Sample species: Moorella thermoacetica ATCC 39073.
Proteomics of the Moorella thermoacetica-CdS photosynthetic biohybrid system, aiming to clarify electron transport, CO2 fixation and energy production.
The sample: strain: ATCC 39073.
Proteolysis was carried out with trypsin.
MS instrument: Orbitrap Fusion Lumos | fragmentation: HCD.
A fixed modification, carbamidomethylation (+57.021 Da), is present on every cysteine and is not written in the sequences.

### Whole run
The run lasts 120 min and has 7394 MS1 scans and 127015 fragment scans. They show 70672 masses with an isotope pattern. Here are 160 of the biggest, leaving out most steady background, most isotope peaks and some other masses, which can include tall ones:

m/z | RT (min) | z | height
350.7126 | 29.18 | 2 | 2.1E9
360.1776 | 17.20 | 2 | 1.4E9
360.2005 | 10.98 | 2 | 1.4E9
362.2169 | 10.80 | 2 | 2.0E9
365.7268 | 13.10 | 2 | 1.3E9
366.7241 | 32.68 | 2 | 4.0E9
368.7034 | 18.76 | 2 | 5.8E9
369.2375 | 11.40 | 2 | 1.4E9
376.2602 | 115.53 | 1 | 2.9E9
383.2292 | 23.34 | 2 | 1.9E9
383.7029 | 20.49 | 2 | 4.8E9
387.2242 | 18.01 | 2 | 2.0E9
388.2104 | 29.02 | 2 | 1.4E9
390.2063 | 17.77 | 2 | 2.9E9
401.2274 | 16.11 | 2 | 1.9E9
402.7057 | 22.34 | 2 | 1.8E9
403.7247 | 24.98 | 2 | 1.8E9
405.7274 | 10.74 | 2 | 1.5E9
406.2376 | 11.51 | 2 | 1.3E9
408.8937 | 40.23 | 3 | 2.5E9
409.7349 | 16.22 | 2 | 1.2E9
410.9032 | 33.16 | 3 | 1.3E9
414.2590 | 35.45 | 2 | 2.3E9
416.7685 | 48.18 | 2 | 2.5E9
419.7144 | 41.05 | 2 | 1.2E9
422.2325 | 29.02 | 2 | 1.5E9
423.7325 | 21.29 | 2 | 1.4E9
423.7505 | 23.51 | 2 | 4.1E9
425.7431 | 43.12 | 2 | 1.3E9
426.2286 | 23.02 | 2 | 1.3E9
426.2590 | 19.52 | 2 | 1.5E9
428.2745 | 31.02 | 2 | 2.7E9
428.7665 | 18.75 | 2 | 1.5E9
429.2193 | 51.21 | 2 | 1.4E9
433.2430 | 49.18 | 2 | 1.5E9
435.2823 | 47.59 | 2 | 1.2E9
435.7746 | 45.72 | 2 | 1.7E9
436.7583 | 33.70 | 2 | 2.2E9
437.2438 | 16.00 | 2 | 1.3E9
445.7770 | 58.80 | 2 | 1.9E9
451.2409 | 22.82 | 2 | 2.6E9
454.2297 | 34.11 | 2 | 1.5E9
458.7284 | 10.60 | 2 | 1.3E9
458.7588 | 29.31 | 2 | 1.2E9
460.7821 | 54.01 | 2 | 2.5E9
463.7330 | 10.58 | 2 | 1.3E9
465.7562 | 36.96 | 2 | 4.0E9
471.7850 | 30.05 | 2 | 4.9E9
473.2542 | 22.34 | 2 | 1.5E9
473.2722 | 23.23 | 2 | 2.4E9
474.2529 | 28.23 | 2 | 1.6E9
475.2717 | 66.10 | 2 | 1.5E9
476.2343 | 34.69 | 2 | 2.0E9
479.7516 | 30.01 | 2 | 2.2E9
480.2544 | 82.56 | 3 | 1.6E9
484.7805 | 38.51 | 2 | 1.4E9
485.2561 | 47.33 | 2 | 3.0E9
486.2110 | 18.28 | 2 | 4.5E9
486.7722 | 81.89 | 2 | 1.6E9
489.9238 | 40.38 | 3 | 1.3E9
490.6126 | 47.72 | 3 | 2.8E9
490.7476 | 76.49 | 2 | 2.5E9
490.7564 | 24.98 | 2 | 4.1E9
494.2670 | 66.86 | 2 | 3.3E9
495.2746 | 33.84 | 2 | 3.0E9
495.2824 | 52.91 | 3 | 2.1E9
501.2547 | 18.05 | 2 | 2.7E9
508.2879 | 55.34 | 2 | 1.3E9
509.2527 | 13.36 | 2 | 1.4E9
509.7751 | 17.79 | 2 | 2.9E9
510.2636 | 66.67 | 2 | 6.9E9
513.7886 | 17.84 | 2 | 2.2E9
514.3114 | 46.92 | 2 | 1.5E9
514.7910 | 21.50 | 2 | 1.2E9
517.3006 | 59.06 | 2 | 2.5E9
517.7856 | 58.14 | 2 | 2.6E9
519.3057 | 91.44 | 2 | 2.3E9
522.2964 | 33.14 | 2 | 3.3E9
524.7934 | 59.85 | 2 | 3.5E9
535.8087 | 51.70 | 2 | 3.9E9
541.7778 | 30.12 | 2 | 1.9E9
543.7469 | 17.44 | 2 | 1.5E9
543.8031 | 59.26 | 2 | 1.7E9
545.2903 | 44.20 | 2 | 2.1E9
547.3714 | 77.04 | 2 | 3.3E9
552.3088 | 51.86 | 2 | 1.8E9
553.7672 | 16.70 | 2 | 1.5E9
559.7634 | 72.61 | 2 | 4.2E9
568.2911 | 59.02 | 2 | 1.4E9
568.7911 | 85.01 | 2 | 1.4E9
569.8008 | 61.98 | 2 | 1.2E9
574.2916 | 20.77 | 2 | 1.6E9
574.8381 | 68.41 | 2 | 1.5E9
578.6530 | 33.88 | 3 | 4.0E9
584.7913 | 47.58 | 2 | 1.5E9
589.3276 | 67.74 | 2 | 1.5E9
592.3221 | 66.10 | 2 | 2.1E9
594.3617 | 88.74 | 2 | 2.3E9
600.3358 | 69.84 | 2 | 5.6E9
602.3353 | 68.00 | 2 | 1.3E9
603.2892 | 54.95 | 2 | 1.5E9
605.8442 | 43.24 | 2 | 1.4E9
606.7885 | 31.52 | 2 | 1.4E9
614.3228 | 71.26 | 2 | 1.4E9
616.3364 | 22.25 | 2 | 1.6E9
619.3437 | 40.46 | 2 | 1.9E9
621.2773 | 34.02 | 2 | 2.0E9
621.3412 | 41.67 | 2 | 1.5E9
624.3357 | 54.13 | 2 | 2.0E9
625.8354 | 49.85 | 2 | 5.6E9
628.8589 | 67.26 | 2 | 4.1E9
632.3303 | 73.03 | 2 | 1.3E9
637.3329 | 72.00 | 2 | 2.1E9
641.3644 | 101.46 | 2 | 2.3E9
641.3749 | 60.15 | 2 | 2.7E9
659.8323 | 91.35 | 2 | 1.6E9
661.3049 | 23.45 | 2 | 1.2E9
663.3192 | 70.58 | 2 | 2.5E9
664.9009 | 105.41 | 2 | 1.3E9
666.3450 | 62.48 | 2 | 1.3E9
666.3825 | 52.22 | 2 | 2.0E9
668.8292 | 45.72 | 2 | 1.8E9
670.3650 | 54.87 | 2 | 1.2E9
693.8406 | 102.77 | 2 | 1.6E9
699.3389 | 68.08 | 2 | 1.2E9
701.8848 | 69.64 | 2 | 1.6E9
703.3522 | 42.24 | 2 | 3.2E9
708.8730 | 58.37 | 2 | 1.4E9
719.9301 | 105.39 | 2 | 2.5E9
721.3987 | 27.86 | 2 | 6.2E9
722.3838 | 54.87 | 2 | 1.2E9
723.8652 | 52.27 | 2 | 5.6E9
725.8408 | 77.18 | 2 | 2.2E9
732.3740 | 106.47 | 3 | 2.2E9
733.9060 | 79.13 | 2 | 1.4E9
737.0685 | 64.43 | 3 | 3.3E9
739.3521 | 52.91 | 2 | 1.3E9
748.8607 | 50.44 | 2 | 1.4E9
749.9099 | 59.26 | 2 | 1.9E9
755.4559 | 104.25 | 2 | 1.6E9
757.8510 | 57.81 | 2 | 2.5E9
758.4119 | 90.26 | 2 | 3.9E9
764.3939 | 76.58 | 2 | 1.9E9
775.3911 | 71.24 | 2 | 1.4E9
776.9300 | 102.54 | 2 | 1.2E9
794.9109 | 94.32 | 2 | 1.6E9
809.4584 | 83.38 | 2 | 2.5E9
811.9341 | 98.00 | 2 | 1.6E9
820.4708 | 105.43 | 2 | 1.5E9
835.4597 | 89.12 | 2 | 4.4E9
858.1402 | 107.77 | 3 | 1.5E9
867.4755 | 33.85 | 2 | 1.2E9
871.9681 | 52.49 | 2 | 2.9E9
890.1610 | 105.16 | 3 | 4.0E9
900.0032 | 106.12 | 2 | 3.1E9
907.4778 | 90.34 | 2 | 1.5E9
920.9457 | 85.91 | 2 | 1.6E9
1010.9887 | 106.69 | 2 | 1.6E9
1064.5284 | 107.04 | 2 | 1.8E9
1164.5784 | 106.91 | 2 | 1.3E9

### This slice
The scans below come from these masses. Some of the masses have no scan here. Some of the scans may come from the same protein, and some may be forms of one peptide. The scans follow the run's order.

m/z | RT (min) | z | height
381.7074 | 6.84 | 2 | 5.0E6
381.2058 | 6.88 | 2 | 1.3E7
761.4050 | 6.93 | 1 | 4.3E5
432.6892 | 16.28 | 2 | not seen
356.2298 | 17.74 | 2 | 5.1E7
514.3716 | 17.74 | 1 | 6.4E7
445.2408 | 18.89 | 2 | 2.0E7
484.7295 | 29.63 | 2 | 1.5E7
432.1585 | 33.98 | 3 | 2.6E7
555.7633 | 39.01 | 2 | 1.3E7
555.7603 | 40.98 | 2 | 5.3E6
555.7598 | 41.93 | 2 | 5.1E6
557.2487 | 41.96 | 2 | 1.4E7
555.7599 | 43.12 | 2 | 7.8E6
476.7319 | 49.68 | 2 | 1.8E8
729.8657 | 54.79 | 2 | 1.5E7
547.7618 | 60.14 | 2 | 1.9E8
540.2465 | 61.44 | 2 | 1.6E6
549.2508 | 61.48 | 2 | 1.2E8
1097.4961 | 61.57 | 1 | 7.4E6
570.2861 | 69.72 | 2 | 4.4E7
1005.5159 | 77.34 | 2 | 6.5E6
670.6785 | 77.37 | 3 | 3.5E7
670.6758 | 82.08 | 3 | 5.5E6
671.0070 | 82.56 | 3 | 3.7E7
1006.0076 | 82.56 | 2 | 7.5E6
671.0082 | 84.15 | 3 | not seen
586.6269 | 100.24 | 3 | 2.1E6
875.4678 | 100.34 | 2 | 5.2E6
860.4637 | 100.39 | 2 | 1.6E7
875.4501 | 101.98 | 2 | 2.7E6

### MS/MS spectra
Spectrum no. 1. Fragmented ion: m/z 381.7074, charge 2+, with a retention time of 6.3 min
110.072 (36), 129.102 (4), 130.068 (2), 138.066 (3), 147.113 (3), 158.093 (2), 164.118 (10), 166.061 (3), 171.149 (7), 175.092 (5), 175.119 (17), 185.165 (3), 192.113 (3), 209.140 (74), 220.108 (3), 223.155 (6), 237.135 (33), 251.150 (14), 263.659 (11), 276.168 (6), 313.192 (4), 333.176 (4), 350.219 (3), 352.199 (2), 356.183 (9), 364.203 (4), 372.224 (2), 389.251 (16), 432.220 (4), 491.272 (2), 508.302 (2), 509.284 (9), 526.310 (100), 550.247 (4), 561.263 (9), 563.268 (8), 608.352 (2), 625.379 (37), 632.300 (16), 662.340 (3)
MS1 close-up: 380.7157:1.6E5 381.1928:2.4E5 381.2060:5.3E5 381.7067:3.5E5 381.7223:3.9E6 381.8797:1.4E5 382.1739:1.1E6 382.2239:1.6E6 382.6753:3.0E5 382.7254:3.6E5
Best candidate: VVTEGEK at M+1 (65%)
From: Radical SAM (Moth_1786, Q2RHK2), if the peptide is right
Fragment ions:
* 147.11 = y1
* 333.18 = y3
* 563.27 = y5
* 662.34 = y6
* 129.10 = y1-H2O
* 171.15 = a2

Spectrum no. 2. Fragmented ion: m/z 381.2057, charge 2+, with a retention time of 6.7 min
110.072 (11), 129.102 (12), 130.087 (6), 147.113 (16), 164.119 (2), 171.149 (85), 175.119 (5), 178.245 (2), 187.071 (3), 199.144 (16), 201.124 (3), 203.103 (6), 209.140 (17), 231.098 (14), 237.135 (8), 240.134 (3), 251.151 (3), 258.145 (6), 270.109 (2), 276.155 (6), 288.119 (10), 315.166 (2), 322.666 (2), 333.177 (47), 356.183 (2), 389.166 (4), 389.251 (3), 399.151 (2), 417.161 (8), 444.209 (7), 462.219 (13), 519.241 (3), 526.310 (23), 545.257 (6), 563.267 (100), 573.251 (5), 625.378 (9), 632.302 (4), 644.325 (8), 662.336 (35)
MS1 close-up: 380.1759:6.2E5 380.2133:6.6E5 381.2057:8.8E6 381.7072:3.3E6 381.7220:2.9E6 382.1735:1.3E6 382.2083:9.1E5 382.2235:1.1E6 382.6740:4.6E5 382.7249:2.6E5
Best candidate: VVTEGEK (98%)
From: Radical SAM (Moth_1786, Q2RHK2)
Fragment ions:
* 147.11 = y1
* 276.16 = y2
* 333.18 = y3
* 462.22 = y4
* 563.27 = y5
* 662.34 = y6
* 199.14 = b2
* 129.10 = y1-H2O
* 130.09 = y1-NH3
* 258.15 = y2-H2O
* 315.17 = y3-H2O
* 444.21 = y4-H2O
* 545.26 = y5-H2O
* 644.33 = y6-H2O
* 322.67 = y6-H2O++
* 171.15 = a2
* 187.07 = internal EG
* 201.12 = internal VT
* 203.10 = internal TE-CO
* 231.10 = internal TE
* 270.11 = internal TEG-H2O
* 288.12 = internal TEG
* 417.16 = internal TEGE

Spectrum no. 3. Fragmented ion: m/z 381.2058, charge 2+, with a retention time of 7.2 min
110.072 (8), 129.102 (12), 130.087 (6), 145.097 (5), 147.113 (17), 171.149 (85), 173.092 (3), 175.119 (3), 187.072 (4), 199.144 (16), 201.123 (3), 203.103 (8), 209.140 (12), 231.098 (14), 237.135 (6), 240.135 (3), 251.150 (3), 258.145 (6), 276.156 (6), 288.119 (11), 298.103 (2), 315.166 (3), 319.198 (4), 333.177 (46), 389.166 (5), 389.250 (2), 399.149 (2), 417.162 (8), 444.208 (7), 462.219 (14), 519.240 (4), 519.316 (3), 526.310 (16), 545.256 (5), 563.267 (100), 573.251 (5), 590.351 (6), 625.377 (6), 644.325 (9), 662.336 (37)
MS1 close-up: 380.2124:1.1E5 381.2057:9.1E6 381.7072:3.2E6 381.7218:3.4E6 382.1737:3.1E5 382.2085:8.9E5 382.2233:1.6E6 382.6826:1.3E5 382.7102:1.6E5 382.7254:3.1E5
The same precursor as scan 2 and at about the same time. Recurring here: that scan's b2, y1, y2, y3, y4, y5 and y6.
Best candidate: VVTEGEK (98%)
From: Radical SAM (Moth_1786, Q2RHK2)
Fragment ions:
* 147.11 = y1
* 276.16 = y2
* 333.18 = y3
* 462.22 = y4
* 563.27 = y5
* 662.34 = y6
* 199.14 = b2
* 129.10 = y1-H2O
* 130.09 = y1-NH3
* 258.15 = y2-H2O
* 315.17 = y3-H2O
* 444.21 = y4-H2O
* 545.26 = y5-H2O
* 644.33 = y6-H2O
* 171.15 = a2
* 187.07 = internal EG
* 201.12 = internal VT
* 203.10 = internal TE-CO
* 231.10 = internal TE
* 288.12 = internal TEG
* 417.16 = internal TEGE

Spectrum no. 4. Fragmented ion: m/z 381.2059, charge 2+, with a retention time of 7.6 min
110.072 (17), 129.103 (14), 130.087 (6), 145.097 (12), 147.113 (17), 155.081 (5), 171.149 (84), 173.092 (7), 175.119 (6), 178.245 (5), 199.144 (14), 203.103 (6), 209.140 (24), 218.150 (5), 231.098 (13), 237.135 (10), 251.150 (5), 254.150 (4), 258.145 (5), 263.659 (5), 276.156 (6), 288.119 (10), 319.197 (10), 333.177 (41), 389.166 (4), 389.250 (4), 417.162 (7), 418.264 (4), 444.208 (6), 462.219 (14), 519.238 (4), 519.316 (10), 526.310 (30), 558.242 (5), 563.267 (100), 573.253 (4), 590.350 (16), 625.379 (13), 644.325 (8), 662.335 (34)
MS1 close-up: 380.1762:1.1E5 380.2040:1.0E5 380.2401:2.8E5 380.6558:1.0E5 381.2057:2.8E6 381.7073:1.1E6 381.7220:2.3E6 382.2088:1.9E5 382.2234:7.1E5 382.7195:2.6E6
Same precursor as scan 3 and at about the same time. Recurring here: that scan's b2, y1, y2, y3, y4, y5 and y6.
Best candidate: VVTEGEK (98%)
From: Radical SAM (Moth_1786, Q2RHK2)
Fragment ions:
* 147.11 = y1
* 276.16 = y2
* 333.18 = y3
* 462.22 = y4
* 563.27 = y5
* 662.34 = y6
* 199.14 = b2
* 129.10 = y1-H2O
* 130.09 = y1-NH3
* 258.15 = y2-H2O
* 444.21 = y4-H2O
* 644.33 = y6-H2O
* 171.15 = a2
* 203.10 = internal TE-CO
* 231.10 = internal TE
* 288.12 = internal TEG
* 417.16 = internal TEGE

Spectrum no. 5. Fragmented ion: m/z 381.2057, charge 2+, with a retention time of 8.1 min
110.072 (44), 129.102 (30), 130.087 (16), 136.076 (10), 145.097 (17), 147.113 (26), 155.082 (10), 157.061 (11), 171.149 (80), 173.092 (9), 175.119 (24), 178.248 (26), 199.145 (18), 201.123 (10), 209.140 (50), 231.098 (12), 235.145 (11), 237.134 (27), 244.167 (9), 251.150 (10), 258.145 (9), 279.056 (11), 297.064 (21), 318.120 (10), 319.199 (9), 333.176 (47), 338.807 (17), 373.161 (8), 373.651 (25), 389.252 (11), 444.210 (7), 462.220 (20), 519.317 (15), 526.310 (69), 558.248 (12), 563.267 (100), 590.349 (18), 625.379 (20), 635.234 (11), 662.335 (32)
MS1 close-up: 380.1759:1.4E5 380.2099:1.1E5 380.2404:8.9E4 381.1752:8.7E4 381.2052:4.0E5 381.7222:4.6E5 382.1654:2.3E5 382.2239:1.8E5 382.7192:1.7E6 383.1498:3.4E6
Same precursor as scan 2. Shared peaks include scan 2's b2, y1, y3, y4, y5 and y6.
Best candidate: VVTEGEK (95%)
From: Radical SAM (Moth_1786, Q2RHK2)
Fragment ions:
* 147.11 = y1
* 333.18 = y3
* 462.22 = y4
* 563.27 = y5
* 662.34 = y6
* 199.15 = b2
* 129.10 = y1-H2O
* 130.09 = y1-NH3
* 258.15 = y2-H2O
* 444.21 = y4-H2O
* 171.15 = a2

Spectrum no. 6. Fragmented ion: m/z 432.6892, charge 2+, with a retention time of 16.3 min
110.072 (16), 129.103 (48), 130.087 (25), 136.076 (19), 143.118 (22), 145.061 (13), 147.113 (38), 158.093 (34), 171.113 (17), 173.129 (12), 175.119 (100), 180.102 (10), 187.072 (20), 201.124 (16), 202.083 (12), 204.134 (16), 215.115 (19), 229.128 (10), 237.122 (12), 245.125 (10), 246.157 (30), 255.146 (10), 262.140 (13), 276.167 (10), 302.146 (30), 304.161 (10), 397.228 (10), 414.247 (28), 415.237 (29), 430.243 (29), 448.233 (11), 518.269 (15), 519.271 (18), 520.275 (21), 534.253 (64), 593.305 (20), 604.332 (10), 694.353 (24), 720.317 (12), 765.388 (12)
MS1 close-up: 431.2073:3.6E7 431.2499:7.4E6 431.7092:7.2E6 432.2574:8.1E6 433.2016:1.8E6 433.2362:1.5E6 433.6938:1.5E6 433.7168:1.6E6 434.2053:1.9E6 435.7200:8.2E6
Best candidate: SGGEPMMR (90%)
From: Radical SAM (Moth_1786, Q2RHK2)
Fragment ions:
* 175.12 = y1
* 534.25 = y4
* 720.32 = y6
* 145.06 = b2
* 202.08 = b3
* 158.09 = y1-NH3

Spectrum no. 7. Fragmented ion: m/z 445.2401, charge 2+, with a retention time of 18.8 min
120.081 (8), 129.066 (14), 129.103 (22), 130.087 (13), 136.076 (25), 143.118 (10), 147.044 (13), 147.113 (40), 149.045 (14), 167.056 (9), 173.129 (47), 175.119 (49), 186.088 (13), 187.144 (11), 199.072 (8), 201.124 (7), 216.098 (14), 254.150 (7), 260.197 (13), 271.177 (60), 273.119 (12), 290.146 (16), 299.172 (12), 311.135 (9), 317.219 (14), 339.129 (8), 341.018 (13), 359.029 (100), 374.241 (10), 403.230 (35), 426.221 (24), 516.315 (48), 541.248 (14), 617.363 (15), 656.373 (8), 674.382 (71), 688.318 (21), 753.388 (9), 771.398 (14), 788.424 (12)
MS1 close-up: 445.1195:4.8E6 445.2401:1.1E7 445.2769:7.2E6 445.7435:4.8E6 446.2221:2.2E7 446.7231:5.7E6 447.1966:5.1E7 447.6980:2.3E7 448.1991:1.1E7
Best candidate: TNGTLIDR (99%)
From: Radical SAM (Moth_1786, Q2RHK2)
Fragment ions:
* 175.12 = y1
* 290.15 = y2
* 403.23 = y3
* 516.32 = y4
* 617.36 = y5
* 674.38 = y6
* 788.42 = y7
* 216.10 = b2
* 273.12 = b3
* 656.37 = y6-H2O
* 771.40 = y7-NH3
* 199.07 = b2-NH3

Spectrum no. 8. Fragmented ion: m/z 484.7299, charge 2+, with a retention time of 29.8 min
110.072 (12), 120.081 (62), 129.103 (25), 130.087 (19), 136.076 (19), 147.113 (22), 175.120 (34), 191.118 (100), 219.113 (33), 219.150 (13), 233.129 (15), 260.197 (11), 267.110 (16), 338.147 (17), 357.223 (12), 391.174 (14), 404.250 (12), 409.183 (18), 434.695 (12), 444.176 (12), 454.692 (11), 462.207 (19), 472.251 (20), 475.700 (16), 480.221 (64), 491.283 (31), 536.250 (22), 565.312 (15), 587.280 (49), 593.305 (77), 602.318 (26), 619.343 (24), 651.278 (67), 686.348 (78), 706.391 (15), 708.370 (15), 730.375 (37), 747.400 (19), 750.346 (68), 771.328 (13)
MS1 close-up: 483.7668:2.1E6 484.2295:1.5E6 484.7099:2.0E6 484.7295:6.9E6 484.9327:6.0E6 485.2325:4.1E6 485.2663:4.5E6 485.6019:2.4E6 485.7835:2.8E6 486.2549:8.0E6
Best candidate: AFVDDM[Oxidation]VR (99%)
From: Radical SAM (Moth_1786, Q2RHK2)
Fragment ions:
* 175.12 = y1
* 536.25 = y4
* 651.28 = y5
* 750.35 = y6
* 219.11 = b2
* 357.22 = y3-CH4SO
* 472.25 = y4-CH4SO
* 587.28 = y5-CH4SO
* 686.35 = y6-CH4SO
* 191.12 = a2
* 120.08 = imm(F)
Probably co-isolated: EHAAALLQQSGSIK (3+), giving y1 147.11, y2 260.20, b2 267.11, b3 338.15, y4 404.25, b4 409.18, b5 480.22, y5 491.28, b6 593.31, y6 619.34, b7 706.39, y7 747.40

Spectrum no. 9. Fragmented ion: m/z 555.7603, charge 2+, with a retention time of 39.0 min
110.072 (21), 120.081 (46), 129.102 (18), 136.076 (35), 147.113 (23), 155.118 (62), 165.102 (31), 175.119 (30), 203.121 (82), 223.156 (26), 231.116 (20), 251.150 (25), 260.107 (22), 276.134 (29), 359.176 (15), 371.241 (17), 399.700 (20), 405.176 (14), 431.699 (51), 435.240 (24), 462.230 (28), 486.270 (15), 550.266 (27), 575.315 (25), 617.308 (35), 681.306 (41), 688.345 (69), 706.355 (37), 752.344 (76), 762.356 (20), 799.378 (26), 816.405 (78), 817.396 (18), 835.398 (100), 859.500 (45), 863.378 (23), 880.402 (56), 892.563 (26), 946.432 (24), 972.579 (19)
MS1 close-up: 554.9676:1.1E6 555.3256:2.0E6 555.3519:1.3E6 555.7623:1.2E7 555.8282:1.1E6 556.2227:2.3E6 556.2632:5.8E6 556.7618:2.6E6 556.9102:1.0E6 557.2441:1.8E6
Best candidate: VMQAMDLM[Oxidation]R (99%)
From: Radical SAM (Moth_1786, Q2RHK2)
Fragment ions:
* 175.12 = y1
* 435.24 = y3
* 550.27 = y4
* 681.31 = y5
* 752.34 = y6
* 880.40 = y7
* 231.12 = b2
* 359.18 = b3
* 371.24 = y3-CH4SO
* 486.27 = y4-CH4SO
* 617.31 = y5-CH4SO
* 688.35 = y6-CH4SO
* 816.41 = y7-CH4SO
* 863.38 = y7-NH3
* 431.70 = y7-H2O++
* 203.12 = a2
Probably co-isolated: FQEMITEGR (2+), giving b2 276.13, b3 405.18, y4 462.23, y5 575.32, y6 706.36, y7 835.40

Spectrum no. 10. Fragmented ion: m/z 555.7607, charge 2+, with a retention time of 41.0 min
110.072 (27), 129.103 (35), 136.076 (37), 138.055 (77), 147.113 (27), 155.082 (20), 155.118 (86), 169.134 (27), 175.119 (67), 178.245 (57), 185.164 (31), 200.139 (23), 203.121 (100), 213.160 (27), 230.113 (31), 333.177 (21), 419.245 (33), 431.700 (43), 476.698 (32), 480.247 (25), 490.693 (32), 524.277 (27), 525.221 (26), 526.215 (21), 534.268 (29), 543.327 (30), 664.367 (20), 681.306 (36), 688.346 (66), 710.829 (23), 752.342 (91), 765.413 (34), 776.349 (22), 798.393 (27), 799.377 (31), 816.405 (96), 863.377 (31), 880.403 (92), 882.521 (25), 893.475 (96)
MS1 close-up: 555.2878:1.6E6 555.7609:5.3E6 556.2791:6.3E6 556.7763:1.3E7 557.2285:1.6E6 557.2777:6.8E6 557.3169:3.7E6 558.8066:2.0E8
The same precursor as scan 9, but 2 min later. A modification may sit on another residue here, which would move the fragments between the two sites. The peaks in common include scan 9's y1, y5, y6 and y7.
Best candidate: VMQAM[Oxidation]DLMR (99%)
From: Radical SAM (Moth_1786, Q2RHK2)
Fragment ions:
* 175.12 = y1
* 419.25 = y3
* 534.27 = y4
* 681.31 = y5
* 752.34 = y6
* 880.40 = y7
* 688.35 = y6-CH4SO
* 816.41 = y7-CH4SO
* 863.38 = y7-NH3
* 431.70 = y7-H2O++
* 203.12 = a2
Probably co-isolated: AM[Oxidation]GATALFGEK (2+), giving y1 147.11, y3 333.18, y4 480.25, y6 664.37, y7 765.41, y9 893.48

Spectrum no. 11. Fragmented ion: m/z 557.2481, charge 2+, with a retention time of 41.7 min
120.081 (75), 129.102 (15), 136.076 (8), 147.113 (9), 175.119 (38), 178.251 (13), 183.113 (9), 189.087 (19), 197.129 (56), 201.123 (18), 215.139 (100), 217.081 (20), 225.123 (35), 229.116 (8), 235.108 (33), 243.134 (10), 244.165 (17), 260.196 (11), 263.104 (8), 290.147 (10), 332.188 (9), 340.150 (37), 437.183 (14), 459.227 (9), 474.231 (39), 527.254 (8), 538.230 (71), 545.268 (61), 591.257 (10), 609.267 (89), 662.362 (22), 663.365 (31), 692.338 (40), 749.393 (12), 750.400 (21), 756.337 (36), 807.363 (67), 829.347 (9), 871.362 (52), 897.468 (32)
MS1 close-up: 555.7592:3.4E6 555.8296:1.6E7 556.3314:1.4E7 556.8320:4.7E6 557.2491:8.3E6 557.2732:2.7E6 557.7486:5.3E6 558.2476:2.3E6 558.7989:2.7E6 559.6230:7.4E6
Best candidate: ELDFATM[Oxidation]DR (99%)
From: Radical SAM (Moth_1786, Q2RHK2)
Fragment ions:
* 175.12 = y1
* 290.15 = y2
* 437.18 = y3
* 538.23 = y4
* 609.27 = y5
* 756.34 = y6
* 871.36 = y7
* 243.13 = b2
* 474.23 = y4-CH4SO
* 545.27 = y5-CH4SO
* 591.26 = y5-H2O
* 692.34 = y6-CH4SO
* 807.36 = y7-CH4SO
* 225.12 = b2-H2O
* 340.15 = b3-H2O
* 215.14 = a2
* 201.12 = internal LD-CO
* 229.12 = internal LD
* 235.11 = internal DF-CO
* 263.10 = internal DF
* 120.08 = imm(F)

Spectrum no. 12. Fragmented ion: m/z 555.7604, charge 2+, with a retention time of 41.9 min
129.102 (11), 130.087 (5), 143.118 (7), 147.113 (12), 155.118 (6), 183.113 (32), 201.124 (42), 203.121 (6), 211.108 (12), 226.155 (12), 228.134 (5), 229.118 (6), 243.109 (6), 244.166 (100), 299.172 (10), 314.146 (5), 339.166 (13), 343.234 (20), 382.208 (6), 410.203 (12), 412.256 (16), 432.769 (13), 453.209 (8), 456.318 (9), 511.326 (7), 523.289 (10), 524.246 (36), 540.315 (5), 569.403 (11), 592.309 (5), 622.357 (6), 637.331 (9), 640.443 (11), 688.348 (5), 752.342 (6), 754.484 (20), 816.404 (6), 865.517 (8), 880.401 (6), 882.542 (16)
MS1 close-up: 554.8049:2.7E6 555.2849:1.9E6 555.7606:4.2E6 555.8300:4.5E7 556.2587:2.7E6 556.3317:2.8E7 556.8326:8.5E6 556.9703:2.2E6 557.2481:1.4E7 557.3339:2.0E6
Best candidate: VMQAM[Oxidation]DLMR (60%); VMQAMDLM[Oxidation]R (30%)
These differ only in where the modification sits.
From: Radical SAM (Moth_1786, Q2RHK2)
Fragment ions for the leading candidate:
* 752.34 = y6
* 880.40 = y7
* 688.35 = y6-CH4SO
* 816.40 = y7-CH4SO
* 203.12 = a2
Probably co-isolated: EVQNALLVPK (2+), giving y1 147.11, b2 229.12, y2 244.17, y3 343.23, y4 456.32, y5 569.40, y6 640.44, y7 754.48, y8 882.54

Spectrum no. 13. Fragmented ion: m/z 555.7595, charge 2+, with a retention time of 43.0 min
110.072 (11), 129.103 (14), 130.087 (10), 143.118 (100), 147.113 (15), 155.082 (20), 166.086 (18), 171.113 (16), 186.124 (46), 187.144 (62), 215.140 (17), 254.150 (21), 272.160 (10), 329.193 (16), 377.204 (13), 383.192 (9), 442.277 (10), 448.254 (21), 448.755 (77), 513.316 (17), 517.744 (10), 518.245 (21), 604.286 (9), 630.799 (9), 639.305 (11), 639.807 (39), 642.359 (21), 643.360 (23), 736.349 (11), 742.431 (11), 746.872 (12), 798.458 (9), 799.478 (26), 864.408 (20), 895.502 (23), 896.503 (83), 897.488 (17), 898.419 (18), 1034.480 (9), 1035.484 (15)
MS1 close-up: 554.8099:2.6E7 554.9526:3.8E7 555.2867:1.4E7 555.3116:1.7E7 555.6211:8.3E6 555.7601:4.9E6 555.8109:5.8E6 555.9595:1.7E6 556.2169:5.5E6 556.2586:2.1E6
Best candidate: VM[Oxidation]QAMDLMR (90%)
From: Radical SAM (Moth_1786, Q2RHK2)
Fragment ions:
* 736.35 = y6
* 864.41 = y7
Probably co-isolated: NVPGVEALPGR (2+), giving y3 329.19, y4 442.28, y5 513.32, y6 642.36, y9 895.50

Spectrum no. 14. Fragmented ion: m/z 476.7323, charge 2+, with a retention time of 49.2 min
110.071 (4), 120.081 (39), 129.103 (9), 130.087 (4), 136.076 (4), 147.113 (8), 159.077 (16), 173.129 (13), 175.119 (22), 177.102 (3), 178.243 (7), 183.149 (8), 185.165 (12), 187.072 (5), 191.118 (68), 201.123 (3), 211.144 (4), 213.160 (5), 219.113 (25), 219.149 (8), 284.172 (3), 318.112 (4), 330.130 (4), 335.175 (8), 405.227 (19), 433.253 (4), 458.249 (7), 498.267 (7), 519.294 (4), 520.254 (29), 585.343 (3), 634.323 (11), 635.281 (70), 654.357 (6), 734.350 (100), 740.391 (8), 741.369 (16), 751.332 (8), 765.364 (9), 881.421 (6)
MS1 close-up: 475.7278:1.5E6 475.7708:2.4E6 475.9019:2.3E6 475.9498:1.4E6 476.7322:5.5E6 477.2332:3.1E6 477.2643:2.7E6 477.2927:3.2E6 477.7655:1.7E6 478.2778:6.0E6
Compared with scan 8, the neutral mass is about 16.00 Da lighter. Recurring here: scan 8's b2 and y1. Shifted by that mass: scan 8's y4 to 520.25, y5 to 635.28, y6 to 734.35.
Best candidate: AFVDDMVR (99%)
From: Radical SAM (Moth_1786, Q2RHK2)
Fragment ions:
* 175.12 = y1
* 405.23 = y3
* 520.25 = y4
* 635.28 = y5
* 734.35 = y6
* 881.42 = y7
* 219.11 = b2
* 191.12 = a2
* 330.13 = internal VDD
* 120.08 = imm(F)
Probably co-isolated: DAMDAIGMK (2+), giving y1 147.11, b2 187.07, b3 318.11, y3 335.18, y5 519.29, y6 634.32, y7 765.36

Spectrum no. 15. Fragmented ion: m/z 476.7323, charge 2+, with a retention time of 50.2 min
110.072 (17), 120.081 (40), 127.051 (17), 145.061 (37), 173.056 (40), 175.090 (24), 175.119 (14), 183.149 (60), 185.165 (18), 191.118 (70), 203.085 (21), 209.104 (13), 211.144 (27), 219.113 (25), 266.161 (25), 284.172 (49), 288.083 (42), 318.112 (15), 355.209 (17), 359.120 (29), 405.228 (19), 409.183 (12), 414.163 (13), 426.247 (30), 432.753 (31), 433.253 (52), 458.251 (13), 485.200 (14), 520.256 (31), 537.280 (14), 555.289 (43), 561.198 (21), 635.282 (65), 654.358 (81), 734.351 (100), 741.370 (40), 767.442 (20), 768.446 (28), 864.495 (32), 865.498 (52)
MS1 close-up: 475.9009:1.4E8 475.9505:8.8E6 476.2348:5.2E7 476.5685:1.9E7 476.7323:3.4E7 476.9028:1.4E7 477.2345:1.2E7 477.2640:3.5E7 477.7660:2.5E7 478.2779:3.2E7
Same precursor as scan 14. Recurring here: scan 14's b2, y1, y3, y4, y5 and y6.
Best candidate: AFVDDMVR (99%)
From: Radical SAM (Moth_1786, Q2RHK2)
Fragment ions:
* 175.12 = y1
* 405.23 = y3
* 520.26 = y4
* 635.28 = y5
* 734.35 = y6
* 219.11 = b2
* 191.12 = a2
* 120.08 = imm(F)

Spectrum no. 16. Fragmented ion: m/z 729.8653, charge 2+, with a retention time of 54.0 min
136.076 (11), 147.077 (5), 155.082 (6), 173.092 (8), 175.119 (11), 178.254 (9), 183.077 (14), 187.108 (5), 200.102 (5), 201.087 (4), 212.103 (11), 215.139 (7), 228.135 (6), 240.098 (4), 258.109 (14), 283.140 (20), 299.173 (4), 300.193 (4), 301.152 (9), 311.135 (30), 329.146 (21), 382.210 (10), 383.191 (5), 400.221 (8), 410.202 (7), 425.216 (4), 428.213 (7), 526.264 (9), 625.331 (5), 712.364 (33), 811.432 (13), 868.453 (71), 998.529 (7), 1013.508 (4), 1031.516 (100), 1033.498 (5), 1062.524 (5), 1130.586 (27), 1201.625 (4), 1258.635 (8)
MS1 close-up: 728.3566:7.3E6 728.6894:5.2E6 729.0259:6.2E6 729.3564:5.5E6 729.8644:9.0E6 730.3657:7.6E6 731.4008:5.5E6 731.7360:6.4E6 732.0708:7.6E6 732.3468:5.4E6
Best candidate: EAGAVYGVSVTYSR (99%)
From: Radical SAM (Moth_1786, Q2RHK2)
Fragment ions:
* 175.12 = y1
* 425.22 = y3
* 526.26 = y4
* 625.33 = y5
* 712.36 = y6
* 811.43 = y7
* 868.45 = y8
* 1031.52 = y9
* 1130.59 = y10
* 1201.63 = y11
* 1258.64 = y12
* 201.09 = b2
* 258.11 = b3
* 329.15 = b4
* 428.21 = b5
* 1013.51 = y9-H2O
* 183.08 = b2-H2O
* 240.10 = b3-H2O
* 311.14 = b4-H2O
* 410.20 = b5-H2O
* 173.09 = a2
* 301.15 = a4
* 400.22 = a5
* 187.11 = internal VS
* 200.10 = internal AGA
* 228.14 = internal GAV
* 299.17 = internal AGAV
* 136.08 = imm(Y)

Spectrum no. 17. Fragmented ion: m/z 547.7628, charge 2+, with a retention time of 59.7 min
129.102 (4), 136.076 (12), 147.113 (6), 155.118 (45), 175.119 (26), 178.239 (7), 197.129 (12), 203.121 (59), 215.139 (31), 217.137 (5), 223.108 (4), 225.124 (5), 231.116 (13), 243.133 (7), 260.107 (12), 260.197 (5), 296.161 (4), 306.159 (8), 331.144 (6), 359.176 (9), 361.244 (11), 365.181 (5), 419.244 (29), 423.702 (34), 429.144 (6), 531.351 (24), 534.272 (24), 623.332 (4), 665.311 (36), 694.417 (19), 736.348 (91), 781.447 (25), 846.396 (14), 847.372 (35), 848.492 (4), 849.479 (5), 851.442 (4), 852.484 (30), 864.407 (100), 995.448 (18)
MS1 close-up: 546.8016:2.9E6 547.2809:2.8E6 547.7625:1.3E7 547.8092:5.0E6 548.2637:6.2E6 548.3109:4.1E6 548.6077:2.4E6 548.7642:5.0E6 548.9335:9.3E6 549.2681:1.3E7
Relative to scan 9, this peptide measures about 16.00 Da lighter. Recurring here: that scan's b2, b3 and y1. Shifted by that mass: that scan's y3 to 419.24, y4 to 534.27, y5 to 665.31, y6 to 736.35, y7 to 864.41.
Best candidate: VMQAMDLMR (99%)
From: Radical SAM (Moth_1786, Q2RHK2)
Fragment ions:
* 175.12 = y1
* 306.16 = y2
* 419.24 = y3
* 534.27 = y4
* 665.31 = y5
* 736.35 = y6
* 864.41 = y7
* 995.45 = y8
* 231.12 = b2
* 359.18 = b3
* 846.40 = y7-H2O
* 423.70 = y7-H2O++
* 203.12 = a2
* 260.11 = internal MQ
* 331.14 = internal MQA
Probably co-isolated: ELASYGITLK (2+), giving y1 147.11, b2 243.13, y2 260.20, y3 361.24, y5 531.35, y6 694.42, y7 781.45, y8 852.48

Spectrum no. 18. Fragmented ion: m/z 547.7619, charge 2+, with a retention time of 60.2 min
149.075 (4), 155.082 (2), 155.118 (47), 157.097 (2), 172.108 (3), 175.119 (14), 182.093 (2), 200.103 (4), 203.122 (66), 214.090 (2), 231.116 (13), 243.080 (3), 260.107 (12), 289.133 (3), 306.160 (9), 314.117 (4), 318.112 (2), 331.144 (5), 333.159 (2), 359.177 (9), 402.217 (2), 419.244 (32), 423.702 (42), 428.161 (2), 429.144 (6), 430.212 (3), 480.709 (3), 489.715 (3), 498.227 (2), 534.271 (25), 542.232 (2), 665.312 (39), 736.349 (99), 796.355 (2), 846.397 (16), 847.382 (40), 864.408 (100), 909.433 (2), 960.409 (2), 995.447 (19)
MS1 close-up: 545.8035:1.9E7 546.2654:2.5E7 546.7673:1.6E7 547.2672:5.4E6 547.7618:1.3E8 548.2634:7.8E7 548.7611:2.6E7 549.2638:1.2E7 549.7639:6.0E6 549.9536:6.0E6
The same precursor as scan 17 and at about the same time. The peaks in common include scan 17's y1, y2, y3, y4, y5, y6, y7 and y8.
Best candidate: VMQAMDLMR (99%)
From: Radical SAM (Moth_1786, Q2RHK2)
Fragment ions:
* 175.12 = y1
* 306.16 = y2
* 419.24 = y3
* 534.27 = y4
* 665.31 = y5
* 333.16 = y5++
* 736.35 = y6
* 864.41 = y7
* 995.45 = y8
* 498.23 = y8++
* 231.12 = b2
* 359.18 = b3
* 430.21 = b4
* 289.13 = y2-NH3
* 402.22 = y3-NH3
* 846.40 = y7-H2O
* 847.38 = y7-NH3
* 423.70 = y7-H2O++
* 489.72 = y8-NH3++
* 203.12 = a2
* 172.11 = internal QA-CO
* 200.10 = internal QA
* 260.11 = internal MQ
* 318.11 = internal AMD
* 331.14 = internal MQA

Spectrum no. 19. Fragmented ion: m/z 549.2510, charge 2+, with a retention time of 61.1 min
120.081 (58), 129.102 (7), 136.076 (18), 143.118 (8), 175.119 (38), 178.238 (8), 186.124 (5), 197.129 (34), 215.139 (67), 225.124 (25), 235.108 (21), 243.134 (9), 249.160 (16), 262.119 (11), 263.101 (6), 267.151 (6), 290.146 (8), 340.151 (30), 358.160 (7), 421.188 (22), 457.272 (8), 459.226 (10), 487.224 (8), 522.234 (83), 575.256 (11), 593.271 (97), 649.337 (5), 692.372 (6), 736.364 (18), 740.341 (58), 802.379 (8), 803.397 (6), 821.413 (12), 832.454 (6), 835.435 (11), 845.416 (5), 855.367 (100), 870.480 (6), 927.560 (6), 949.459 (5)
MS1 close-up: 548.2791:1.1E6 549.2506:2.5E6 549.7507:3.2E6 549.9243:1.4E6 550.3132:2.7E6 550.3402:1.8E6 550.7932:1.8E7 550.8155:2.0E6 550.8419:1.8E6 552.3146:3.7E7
Compared with scan 11, the neutral mass is about 15.99 Da lighter. The peaks in common include scan 11's b2, y1 and y2. Shifted by that mass: that scan's y3 to 421.19, y4 to 522.23, y5 to 593.27, y6 to 740.34, y7 to 855.37.
Best candidate: ELDFATMDR (99%)
From: Radical SAM (Moth_1786, Q2RHK2)
Fragment ions:
* 175.12 = y1
* 290.15 = y2
* 421.19 = y3
* 522.23 = y4
* 593.27 = y5
* 740.34 = y6
* 855.37 = y7
* 243.13 = b2
* 358.16 = b3
* 575.26 = y5-H2O
* 225.12 = b2-H2O
* 340.15 = b3-H2O
* 487.22 = b4-H2O
* 215.14 = a2
* 235.11 = internal DF-CO
* 263.10 = internal DF
* 120.08 = imm(F)

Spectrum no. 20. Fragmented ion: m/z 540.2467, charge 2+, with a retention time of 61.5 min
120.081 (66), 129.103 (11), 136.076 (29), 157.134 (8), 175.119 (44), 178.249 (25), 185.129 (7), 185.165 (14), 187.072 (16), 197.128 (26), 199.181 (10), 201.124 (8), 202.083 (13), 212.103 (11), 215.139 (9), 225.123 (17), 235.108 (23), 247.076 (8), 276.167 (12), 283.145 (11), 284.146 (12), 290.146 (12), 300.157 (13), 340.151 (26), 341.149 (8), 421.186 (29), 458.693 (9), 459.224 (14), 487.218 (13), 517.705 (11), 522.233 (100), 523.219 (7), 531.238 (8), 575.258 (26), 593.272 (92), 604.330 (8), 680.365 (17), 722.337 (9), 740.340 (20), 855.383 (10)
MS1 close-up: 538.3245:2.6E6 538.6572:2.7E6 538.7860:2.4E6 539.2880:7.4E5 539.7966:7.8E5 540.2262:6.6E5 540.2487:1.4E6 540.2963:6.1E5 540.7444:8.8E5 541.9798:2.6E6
Compared with scan 19, the neutral mass is about 18.01 Da lighter. The peaks in common include that scan's y1, y2, y3, y4, y5 and y6. Moved by the same mass: that scan's b3 to 340.15.
Best candidate: ELD[Dehydrated]FATMDR (60%); E[Dehydrated]LDFATMDR (25%)
These differ only in where the modification sits.
From: Radical SAM (Moth_1786, Q2RHK2)
Fragment ions for the leading candidate:
* 175.12 = y1
* 290.15 = y2
* 421.19 = y3
* 522.23 = y4
* 593.27 = y5
* 740.34 = y6
* 340.15 = b3
* 487.22 = b4
* 575.26 = y5-H2O
* 722.34 = y6-H2O
* 225.12 = b2-H2O
* 215.14 = a2
* 459.22 = a4
* 531.24 = parent-H2O++
* 247.08 = internal MD
* 120.08 = imm(F)

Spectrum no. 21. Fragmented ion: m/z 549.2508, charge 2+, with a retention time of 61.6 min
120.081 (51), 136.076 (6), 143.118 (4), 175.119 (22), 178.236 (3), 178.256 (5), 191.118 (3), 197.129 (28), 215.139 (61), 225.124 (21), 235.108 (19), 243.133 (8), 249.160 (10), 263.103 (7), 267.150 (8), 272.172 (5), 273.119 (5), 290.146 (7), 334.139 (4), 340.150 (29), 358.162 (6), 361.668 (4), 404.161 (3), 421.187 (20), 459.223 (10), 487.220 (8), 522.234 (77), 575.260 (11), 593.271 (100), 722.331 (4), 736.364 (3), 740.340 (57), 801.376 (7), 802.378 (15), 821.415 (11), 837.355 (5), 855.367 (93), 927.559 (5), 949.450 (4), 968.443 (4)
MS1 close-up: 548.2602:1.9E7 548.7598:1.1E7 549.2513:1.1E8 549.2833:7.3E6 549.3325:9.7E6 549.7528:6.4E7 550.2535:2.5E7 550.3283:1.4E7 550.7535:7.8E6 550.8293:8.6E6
Same precursor as scan 19. The peaks in common include scan 19's b3, y1, y2, y3, y4, y5, y6 and y7.
Best candidate: ELDFATMDR (99%)
From: Radical SAM (Moth_1786, Q2RHK2)
Fragment ions:
* 175.12 = y1
* 290.15 = y2
* 421.19 = y3
* 522.23 = y4
* 593.27 = y5
* 740.34 = y6
* 855.37 = y7
* 968.44 = y8
* 243.13 = b2
* 358.16 = b3
* 273.12 = y2-NH3
* 404.16 = y3-NH3
* 575.26 = y5-H2O
* 722.33 = y6-H2O
* 361.67 = y6-H2O++
* 837.36 = y7-H2O
* 225.12 = b2-H2O
* 340.15 = b3-H2O
* 487.22 = b4-H2O
* 215.14 = a2
* 235.11 = internal DF-CO
* 263.10 = internal DF
* 334.14 = internal DFA
* 120.08 = imm(F)

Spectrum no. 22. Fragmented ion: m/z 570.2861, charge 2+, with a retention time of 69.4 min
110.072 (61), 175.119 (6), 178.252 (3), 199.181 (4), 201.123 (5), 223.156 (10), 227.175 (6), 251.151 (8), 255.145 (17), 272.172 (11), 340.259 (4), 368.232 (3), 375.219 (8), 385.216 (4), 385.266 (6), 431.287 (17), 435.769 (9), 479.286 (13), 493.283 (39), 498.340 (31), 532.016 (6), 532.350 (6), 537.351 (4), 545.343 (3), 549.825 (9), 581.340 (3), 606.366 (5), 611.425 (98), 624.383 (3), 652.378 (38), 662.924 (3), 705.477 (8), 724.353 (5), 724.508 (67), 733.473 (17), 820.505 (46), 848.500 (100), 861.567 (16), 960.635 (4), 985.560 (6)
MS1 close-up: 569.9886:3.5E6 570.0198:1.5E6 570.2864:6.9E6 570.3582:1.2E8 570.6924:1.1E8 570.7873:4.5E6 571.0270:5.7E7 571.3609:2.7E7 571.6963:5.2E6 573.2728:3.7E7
Best candidate: none found

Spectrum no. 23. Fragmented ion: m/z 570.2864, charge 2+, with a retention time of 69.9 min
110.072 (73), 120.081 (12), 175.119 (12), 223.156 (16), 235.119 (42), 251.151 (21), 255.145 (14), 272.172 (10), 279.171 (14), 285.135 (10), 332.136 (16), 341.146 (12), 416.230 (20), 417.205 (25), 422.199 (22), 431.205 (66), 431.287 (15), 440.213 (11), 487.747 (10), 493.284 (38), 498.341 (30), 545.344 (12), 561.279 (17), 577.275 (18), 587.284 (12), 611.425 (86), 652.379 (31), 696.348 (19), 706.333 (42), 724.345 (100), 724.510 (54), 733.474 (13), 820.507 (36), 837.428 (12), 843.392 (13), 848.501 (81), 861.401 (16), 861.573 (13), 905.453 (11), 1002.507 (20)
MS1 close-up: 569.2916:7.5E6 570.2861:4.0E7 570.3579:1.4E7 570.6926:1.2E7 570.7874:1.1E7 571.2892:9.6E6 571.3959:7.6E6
Best candidate: HPDQVFHLF (99%)
From: Radical SAM (Moth_1786, Q2RHK2)
Fragment ions:
* 279.17 = y2
* 416.23 = y3
* 905.45 = y7
* 1002.51 = y8
* 235.12 = b2
* 577.28 = b5
* 724.35 = b6
* 861.40 = b7
* 431.21 = b7++
* 487.75 = b8++
* 332.14 = b3-H2O
* 706.33 = b6-H2O
* 843.39 = b7-H2O
* 422.20 = b7-H2O++
* 696.35 = a6
* 561.28 = parent-H2O++
* 223.16 = internal HL-CO
* 251.15 = internal HL
* 285.14 = internal FH
* 341.15 = internal PDQ
* 440.21 = internal PDQV
* 587.28 = internal PDQVF
* 110.07 = imm(H)
* 120.08 = imm(F)

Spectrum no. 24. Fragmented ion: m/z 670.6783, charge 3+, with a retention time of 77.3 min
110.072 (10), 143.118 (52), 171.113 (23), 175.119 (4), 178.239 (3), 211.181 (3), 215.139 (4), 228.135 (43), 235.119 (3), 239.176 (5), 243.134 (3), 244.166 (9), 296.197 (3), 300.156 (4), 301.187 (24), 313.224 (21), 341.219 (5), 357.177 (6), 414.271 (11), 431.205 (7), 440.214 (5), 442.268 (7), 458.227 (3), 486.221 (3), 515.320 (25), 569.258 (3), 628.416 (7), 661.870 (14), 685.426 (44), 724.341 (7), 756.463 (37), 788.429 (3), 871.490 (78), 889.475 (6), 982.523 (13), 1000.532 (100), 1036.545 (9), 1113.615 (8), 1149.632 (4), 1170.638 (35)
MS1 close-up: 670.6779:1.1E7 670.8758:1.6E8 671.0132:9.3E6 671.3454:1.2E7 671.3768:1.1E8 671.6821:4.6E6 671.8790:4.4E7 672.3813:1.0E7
Against scan 23, the neutral mass is about 870.45 Da heavier. Recurring here: scan 23's b2, b6 and b7++. Moved by the same mass: that scan's y2 to 1149.63 (y10 here).
Best candidate: HPDQVFHLFTNGTLIDR (90%)
From: Radical SAM (Moth_1786, Q2RHK2)
Fragment ions:
* 175.12 = y1
* 788.43 = y7
* 889.48 = y8
* 1036.55 = y9
* 1149.63 = y10
* 235.12 = b2
* 724.34 = b6
* 431.21 = b7++
* 110.07 = imm(H)
Probably co-isolated: GLGLEDAGITLGPK (2+), giving b2 171.11, b3 228.14, y2 244.17, y3 301.19, b4 341.22, y4 414.27, y5 515.32, y7 685.43, y8 756.46, y9 871.49, y10 1000.53, y11 1113.62, y12 1170.64

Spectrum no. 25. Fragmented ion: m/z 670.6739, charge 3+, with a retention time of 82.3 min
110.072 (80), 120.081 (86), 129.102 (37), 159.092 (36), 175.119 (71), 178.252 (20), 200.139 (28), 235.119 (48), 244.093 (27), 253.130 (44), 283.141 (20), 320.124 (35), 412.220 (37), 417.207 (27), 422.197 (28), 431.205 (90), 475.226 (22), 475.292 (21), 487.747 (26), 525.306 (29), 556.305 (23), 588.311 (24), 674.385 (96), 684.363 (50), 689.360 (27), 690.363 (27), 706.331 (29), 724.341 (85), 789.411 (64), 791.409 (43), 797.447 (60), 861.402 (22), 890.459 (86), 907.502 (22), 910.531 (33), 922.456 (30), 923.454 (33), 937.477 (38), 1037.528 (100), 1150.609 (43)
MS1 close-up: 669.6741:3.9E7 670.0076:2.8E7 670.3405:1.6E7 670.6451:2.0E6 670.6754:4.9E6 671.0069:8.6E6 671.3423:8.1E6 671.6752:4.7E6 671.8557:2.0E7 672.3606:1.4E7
The same precursor as scan 24, but 5 min later. Recurring here: scan 24's b2, b6, b7++ and y1.
Best candidate: HPDQVFHLFTNGTLIDR (90%)
From: Radical SAM (Moth_1786, Q2RHK2)
Fragment ions:
* 175.12 = y1
* 674.39 = y6
* 235.12 = b2
* 724.34 = b6
* 861.40 = b7
* 431.21 = b7++
* 487.75 = b8++
* 706.33 = b6-H2O
* 422.20 = b7-H2O++
* 110.07 = imm(H)
* 120.08 = imm(F)

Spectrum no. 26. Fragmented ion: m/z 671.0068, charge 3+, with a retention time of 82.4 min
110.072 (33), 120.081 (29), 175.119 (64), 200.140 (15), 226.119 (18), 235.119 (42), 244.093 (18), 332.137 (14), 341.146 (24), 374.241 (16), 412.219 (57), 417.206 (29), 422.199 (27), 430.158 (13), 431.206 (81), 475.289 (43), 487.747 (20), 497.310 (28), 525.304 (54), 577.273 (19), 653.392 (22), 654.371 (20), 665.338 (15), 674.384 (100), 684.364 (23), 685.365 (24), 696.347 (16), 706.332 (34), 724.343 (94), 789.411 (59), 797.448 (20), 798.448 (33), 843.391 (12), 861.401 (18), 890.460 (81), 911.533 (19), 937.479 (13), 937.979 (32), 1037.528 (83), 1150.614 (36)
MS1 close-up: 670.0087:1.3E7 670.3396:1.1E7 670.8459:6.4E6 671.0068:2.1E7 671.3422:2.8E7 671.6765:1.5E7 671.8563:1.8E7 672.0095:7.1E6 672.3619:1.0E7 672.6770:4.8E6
Relative to scan 24, this peptide measures about 0.99 Da heavier. Recurring here: that scan's b2, b6, b7++ and y1. Shifted by that mass: scan 24's y7 to 789.41, y8 to 890.46, y9 to 1037.53, y10 to 1150.61.
Best candidate: HPDQVFHLFTN[Deamidated]GTLIDR (99%)
From: Radical SAM (Moth_1786, Q2RHK2)
Fragment ions:
* 175.12 = y1
* 674.38 = y6
* 789.41 = y7
* 890.46 = y8
* 1037.53 = y9
* 1150.61 = y10
* 937.48 = y16++
* 235.12 = b2
* 577.27 = b5
* 724.34 = b6
* 861.40 = b7
* 431.21 = b7++
* 487.75 = b8++
* 332.14 = b3-H2O
* 706.33 = b6-H2O
* 843.39 = b7-H2O
* 422.20 = b7-H2O++
* 696.35 = a6
* 665.34 = parent-NH3+++
* 244.09 = internal DQ
* 341.15 = internal PDQ
* 110.07 = imm(H)
* 120.08 = imm(F)

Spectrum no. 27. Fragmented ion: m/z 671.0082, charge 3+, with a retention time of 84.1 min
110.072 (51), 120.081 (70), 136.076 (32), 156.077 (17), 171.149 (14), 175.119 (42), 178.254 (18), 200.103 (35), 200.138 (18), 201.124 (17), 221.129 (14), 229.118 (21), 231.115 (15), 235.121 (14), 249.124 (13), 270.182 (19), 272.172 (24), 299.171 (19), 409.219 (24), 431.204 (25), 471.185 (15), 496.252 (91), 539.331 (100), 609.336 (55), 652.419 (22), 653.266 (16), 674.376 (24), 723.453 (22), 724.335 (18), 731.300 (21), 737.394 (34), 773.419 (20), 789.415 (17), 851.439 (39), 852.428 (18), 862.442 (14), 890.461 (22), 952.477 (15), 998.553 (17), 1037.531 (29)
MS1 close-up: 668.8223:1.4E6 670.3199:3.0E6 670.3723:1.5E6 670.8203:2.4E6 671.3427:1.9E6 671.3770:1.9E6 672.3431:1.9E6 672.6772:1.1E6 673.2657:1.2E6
The same precursor as scan 26, but 2 min later. Shared peaks include that scan's b2, b6, b7++, y1, y6, y7, y8 and y9.
Best candidate: HPDQVFHLFTN[Deamidated]GTLIDR (98%)
From: Radical SAM (Moth_1786, Q2RHK2)
Fragment ions:
* 175.12 = y1
* 674.38 = y6
* 789.42 = y7
* 890.46 = y8
* 1037.53 = y9
* 235.12 = b2
* 724.34 = b6
* 431.20 = b7++
* 852.43 = b15-H2O++
* 110.07 = imm(H)
* 120.08 = imm(F)

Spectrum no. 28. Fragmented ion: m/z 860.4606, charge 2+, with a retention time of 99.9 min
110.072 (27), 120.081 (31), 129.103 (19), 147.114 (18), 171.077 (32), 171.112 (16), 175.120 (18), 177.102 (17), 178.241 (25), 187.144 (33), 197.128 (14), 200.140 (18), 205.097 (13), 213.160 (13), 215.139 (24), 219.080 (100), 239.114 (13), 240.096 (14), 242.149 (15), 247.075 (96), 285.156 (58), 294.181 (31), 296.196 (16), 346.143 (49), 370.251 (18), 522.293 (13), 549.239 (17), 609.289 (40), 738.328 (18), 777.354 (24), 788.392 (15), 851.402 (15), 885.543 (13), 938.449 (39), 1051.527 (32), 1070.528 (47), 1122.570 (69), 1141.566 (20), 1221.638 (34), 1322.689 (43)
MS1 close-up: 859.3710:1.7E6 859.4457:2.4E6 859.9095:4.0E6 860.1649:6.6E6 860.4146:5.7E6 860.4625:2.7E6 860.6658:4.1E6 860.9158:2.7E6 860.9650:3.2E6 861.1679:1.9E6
Best candidate: LGNITVALSLEGFEEK (99%)
From: Radical SAM (Moth_1786, Q2RHK2)
Fragment ions:
* 147.11 = y1
* 609.29 = y5
* 738.33 = y6
* 851.40 = y7
* 938.45 = y8
* 1051.53 = y9
* 1122.57 = y10
* 1221.64 = y11
* 1322.69 = y12
* 171.11 = b2
* 285.16 = b3
* 129.10 = y1-H2O
* 120.08 = imm(F)

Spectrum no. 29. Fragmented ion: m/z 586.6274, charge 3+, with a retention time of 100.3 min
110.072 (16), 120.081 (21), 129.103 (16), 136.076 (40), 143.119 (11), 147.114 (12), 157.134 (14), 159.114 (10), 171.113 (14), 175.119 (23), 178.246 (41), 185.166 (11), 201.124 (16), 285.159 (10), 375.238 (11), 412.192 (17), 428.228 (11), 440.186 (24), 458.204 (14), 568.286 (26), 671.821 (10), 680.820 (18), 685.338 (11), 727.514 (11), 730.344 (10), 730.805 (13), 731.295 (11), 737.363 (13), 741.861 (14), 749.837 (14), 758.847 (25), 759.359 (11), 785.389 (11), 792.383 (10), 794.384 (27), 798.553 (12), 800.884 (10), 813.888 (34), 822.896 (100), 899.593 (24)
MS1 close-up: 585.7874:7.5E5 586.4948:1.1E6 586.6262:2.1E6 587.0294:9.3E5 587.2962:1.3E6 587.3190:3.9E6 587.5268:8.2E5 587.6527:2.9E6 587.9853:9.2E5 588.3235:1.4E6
Best candidate: unassigned

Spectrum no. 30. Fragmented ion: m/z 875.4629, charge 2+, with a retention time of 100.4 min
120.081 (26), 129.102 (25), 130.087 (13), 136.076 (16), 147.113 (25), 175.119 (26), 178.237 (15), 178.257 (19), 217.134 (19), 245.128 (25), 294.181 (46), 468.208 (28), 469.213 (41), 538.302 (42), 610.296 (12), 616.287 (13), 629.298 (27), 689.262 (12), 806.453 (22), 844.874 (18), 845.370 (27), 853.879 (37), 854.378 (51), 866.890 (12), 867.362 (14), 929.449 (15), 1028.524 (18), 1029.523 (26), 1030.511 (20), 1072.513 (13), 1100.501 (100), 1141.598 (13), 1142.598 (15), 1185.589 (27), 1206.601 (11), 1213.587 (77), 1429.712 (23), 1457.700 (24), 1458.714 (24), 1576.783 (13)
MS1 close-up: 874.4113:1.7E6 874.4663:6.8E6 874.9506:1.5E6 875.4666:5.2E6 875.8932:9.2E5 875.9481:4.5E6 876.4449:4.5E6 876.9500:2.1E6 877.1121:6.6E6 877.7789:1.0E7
Best candidate: unidentified

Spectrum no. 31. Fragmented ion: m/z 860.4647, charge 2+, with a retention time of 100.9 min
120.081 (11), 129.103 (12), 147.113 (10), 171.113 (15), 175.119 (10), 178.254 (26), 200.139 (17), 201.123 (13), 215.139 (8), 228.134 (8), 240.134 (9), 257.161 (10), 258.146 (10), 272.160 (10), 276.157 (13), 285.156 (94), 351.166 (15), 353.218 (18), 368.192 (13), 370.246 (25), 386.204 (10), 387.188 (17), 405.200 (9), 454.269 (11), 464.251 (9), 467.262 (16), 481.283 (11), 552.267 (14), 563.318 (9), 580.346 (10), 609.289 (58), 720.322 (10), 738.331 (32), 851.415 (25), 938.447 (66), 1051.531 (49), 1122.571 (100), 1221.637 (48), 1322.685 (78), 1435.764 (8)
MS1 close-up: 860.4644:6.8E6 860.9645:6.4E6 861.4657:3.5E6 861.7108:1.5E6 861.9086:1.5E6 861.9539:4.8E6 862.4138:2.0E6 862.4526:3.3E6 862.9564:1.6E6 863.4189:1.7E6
Same precursor as scan 28. Shared peaks include scan 28's y5, y6, y7, y8, y9, y10, y11 and y12.
Best candidate: LGNITVALSLEGFEEK (99%)
From: Radical SAM (Moth_1786, Q2RHK2)
Fragment ions:
* 147.11 = y1
* 276.16 = y2
* 405.20 = y3
* 552.27 = y4
* 609.29 = y5
* 738.33 = y6
* 851.42 = y7
* 938.45 = y8
* 1051.53 = y9
* 1122.57 = y10
* 1221.64 = y11
* 1322.69 = y12
* 1435.76 = y13
* 171.11 = b2
* 285.16 = b3
* 129.10 = y1-H2O
* 258.15 = y2-H2O
* 387.19 = y3-H2O
* 720.32 = y6-H2O
* 580.35 = b6-H2O
* 257.16 = a3
* 200.14 = internal NI-CO
* 201.12 = internal TV
* 215.14 = internal IT
* 228.13 = internal NI
* 272.16 = internal TVA
* 386.20 = internal GNIT
* 120.08 = imm(F)

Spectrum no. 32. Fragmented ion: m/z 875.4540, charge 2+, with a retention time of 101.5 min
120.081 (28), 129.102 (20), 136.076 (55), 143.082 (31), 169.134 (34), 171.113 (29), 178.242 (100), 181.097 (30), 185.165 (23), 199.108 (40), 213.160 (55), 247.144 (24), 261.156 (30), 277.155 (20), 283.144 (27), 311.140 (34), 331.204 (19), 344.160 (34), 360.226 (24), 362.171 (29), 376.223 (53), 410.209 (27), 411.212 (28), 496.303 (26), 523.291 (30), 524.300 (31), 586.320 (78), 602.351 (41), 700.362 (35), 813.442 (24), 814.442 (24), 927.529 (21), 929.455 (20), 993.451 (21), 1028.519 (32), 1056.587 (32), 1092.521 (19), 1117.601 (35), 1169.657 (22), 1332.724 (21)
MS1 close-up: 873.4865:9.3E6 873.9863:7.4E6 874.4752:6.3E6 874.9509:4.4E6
Best candidate: LGINFIVLSGGEPM[Oxidation]MR (20%); LGINFIVLSGGEPMM[Oxidation]R (20%)
These differ only in where the modification sits.
From: Radical SAM (Moth_1786, Q2RHK2), if the peptide is right
Fragment ions for the leading candidate:
* 993.45 = y9
* 1092.52 = y10
* 171.11 = b2
* 929.46 = y9-CH4SO
* 1028.52 = y10-CH4SO
* 120.08 = imm(F)
Probably co-isolated: SMPTYLELLNPEVNK (2+), giving y2 261.16, y3 360.23, y5 586.32, y6 700.36, y7 813.44

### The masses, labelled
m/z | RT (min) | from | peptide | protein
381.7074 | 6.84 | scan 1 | VVTEGEK at M+1 (uncertain) | Radical SAM (Q2RHK2), if the peptide is right
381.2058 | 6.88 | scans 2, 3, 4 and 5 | VVTEGEK | Radical SAM (Q2RHK2)
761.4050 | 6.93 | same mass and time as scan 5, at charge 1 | VVTEGEK | Radical SAM (Q2RHK2)
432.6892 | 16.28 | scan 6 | SGGEPMMR | Radical SAM (Q2RHK2)
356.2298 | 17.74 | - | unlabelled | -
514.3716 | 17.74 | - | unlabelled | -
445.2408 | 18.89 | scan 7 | TNGTLIDR | Radical SAM (Q2RHK2)
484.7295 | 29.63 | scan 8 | AFVDDM[Oxidation]VR | Radical SAM (Q2RHK2)
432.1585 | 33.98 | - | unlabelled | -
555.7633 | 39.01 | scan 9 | VMQAMDLM[Oxidation]R | Radical SAM (Q2RHK2)
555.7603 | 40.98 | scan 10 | VMQAM[Oxidation]DLMR | Radical SAM (Q2RHK2)
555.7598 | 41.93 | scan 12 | VMQAM[Oxidation]DLMR (site uncertain) | Radical SAM (Q2RHK2)
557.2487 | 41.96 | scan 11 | ELDFATM[Oxidation]DR | Radical SAM (Q2RHK2)
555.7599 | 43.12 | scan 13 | VM[Oxidation]QAMDLMR | Radical SAM (Q2RHK2)
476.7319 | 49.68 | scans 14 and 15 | AFVDDMVR | Radical SAM (Q2RHK2)
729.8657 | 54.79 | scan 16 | EAGAVYGVSVTYSR | Radical SAM (Q2RHK2)
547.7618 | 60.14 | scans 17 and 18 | VMQAMDLMR | Radical SAM (Q2RHK2)
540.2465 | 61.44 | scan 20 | ELD[Dehydrated]FATMDR (site uncertain) | Radical SAM (Q2RHK2)
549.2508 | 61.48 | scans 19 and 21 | ELDFATMDR | Radical SAM (Q2RHK2)
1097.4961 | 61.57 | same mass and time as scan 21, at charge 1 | ELDFATMDR | Radical SAM (Q2RHK2)
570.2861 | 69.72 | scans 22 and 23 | HPDQVFHLF | Radical SAM (Q2RHK2)
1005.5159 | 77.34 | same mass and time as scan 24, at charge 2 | HPDQVFHLFTNGTLIDR | Radical SAM (Q2RHK2)
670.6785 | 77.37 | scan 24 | HPDQVFHLFTNGTLIDR | Radical SAM (Q2RHK2)
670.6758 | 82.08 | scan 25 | HPDQVFHLFTNGTLIDR | Radical SAM (Q2RHK2)
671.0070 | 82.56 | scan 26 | HPDQVFHLFTN[Deamidated]GTLIDR | Radical SAM (Q2RHK2)
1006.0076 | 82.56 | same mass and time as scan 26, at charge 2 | HPDQVFHLFTN[Deamidated]GTLIDR | Radical SAM (Q2RHK2)
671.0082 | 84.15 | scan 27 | HPDQVFHLFTN[Deamidated]GTLIDR | Radical SAM (Q2RHK2)
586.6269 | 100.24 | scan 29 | unlabelled | -
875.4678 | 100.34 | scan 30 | unlabelled | -
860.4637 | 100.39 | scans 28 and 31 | LGNITVALSLEGFEEK | Radical SAM (Q2RHK2)
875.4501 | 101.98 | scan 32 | LGINFIVLSGGEPM[Oxidation]MR (only a guess) | Radical SAM (Q2RHK2), if the peptide is right

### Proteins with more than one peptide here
- Scans 2, 3, 4, 5, 6, 7, 8, 9, 10, 11, 12, 13, 14, 15, 16, 17, 18, 19, 20, 21, 23, 24, 25, 26, 27, 28 and 31: 10 peptides of Radical SAM (Moth_1786, Q2RHK2). These scans cover residues 137-152, 161-168, 179-219 and 232-254 of its 461 residues. Scans 1 and 32 may belong here too.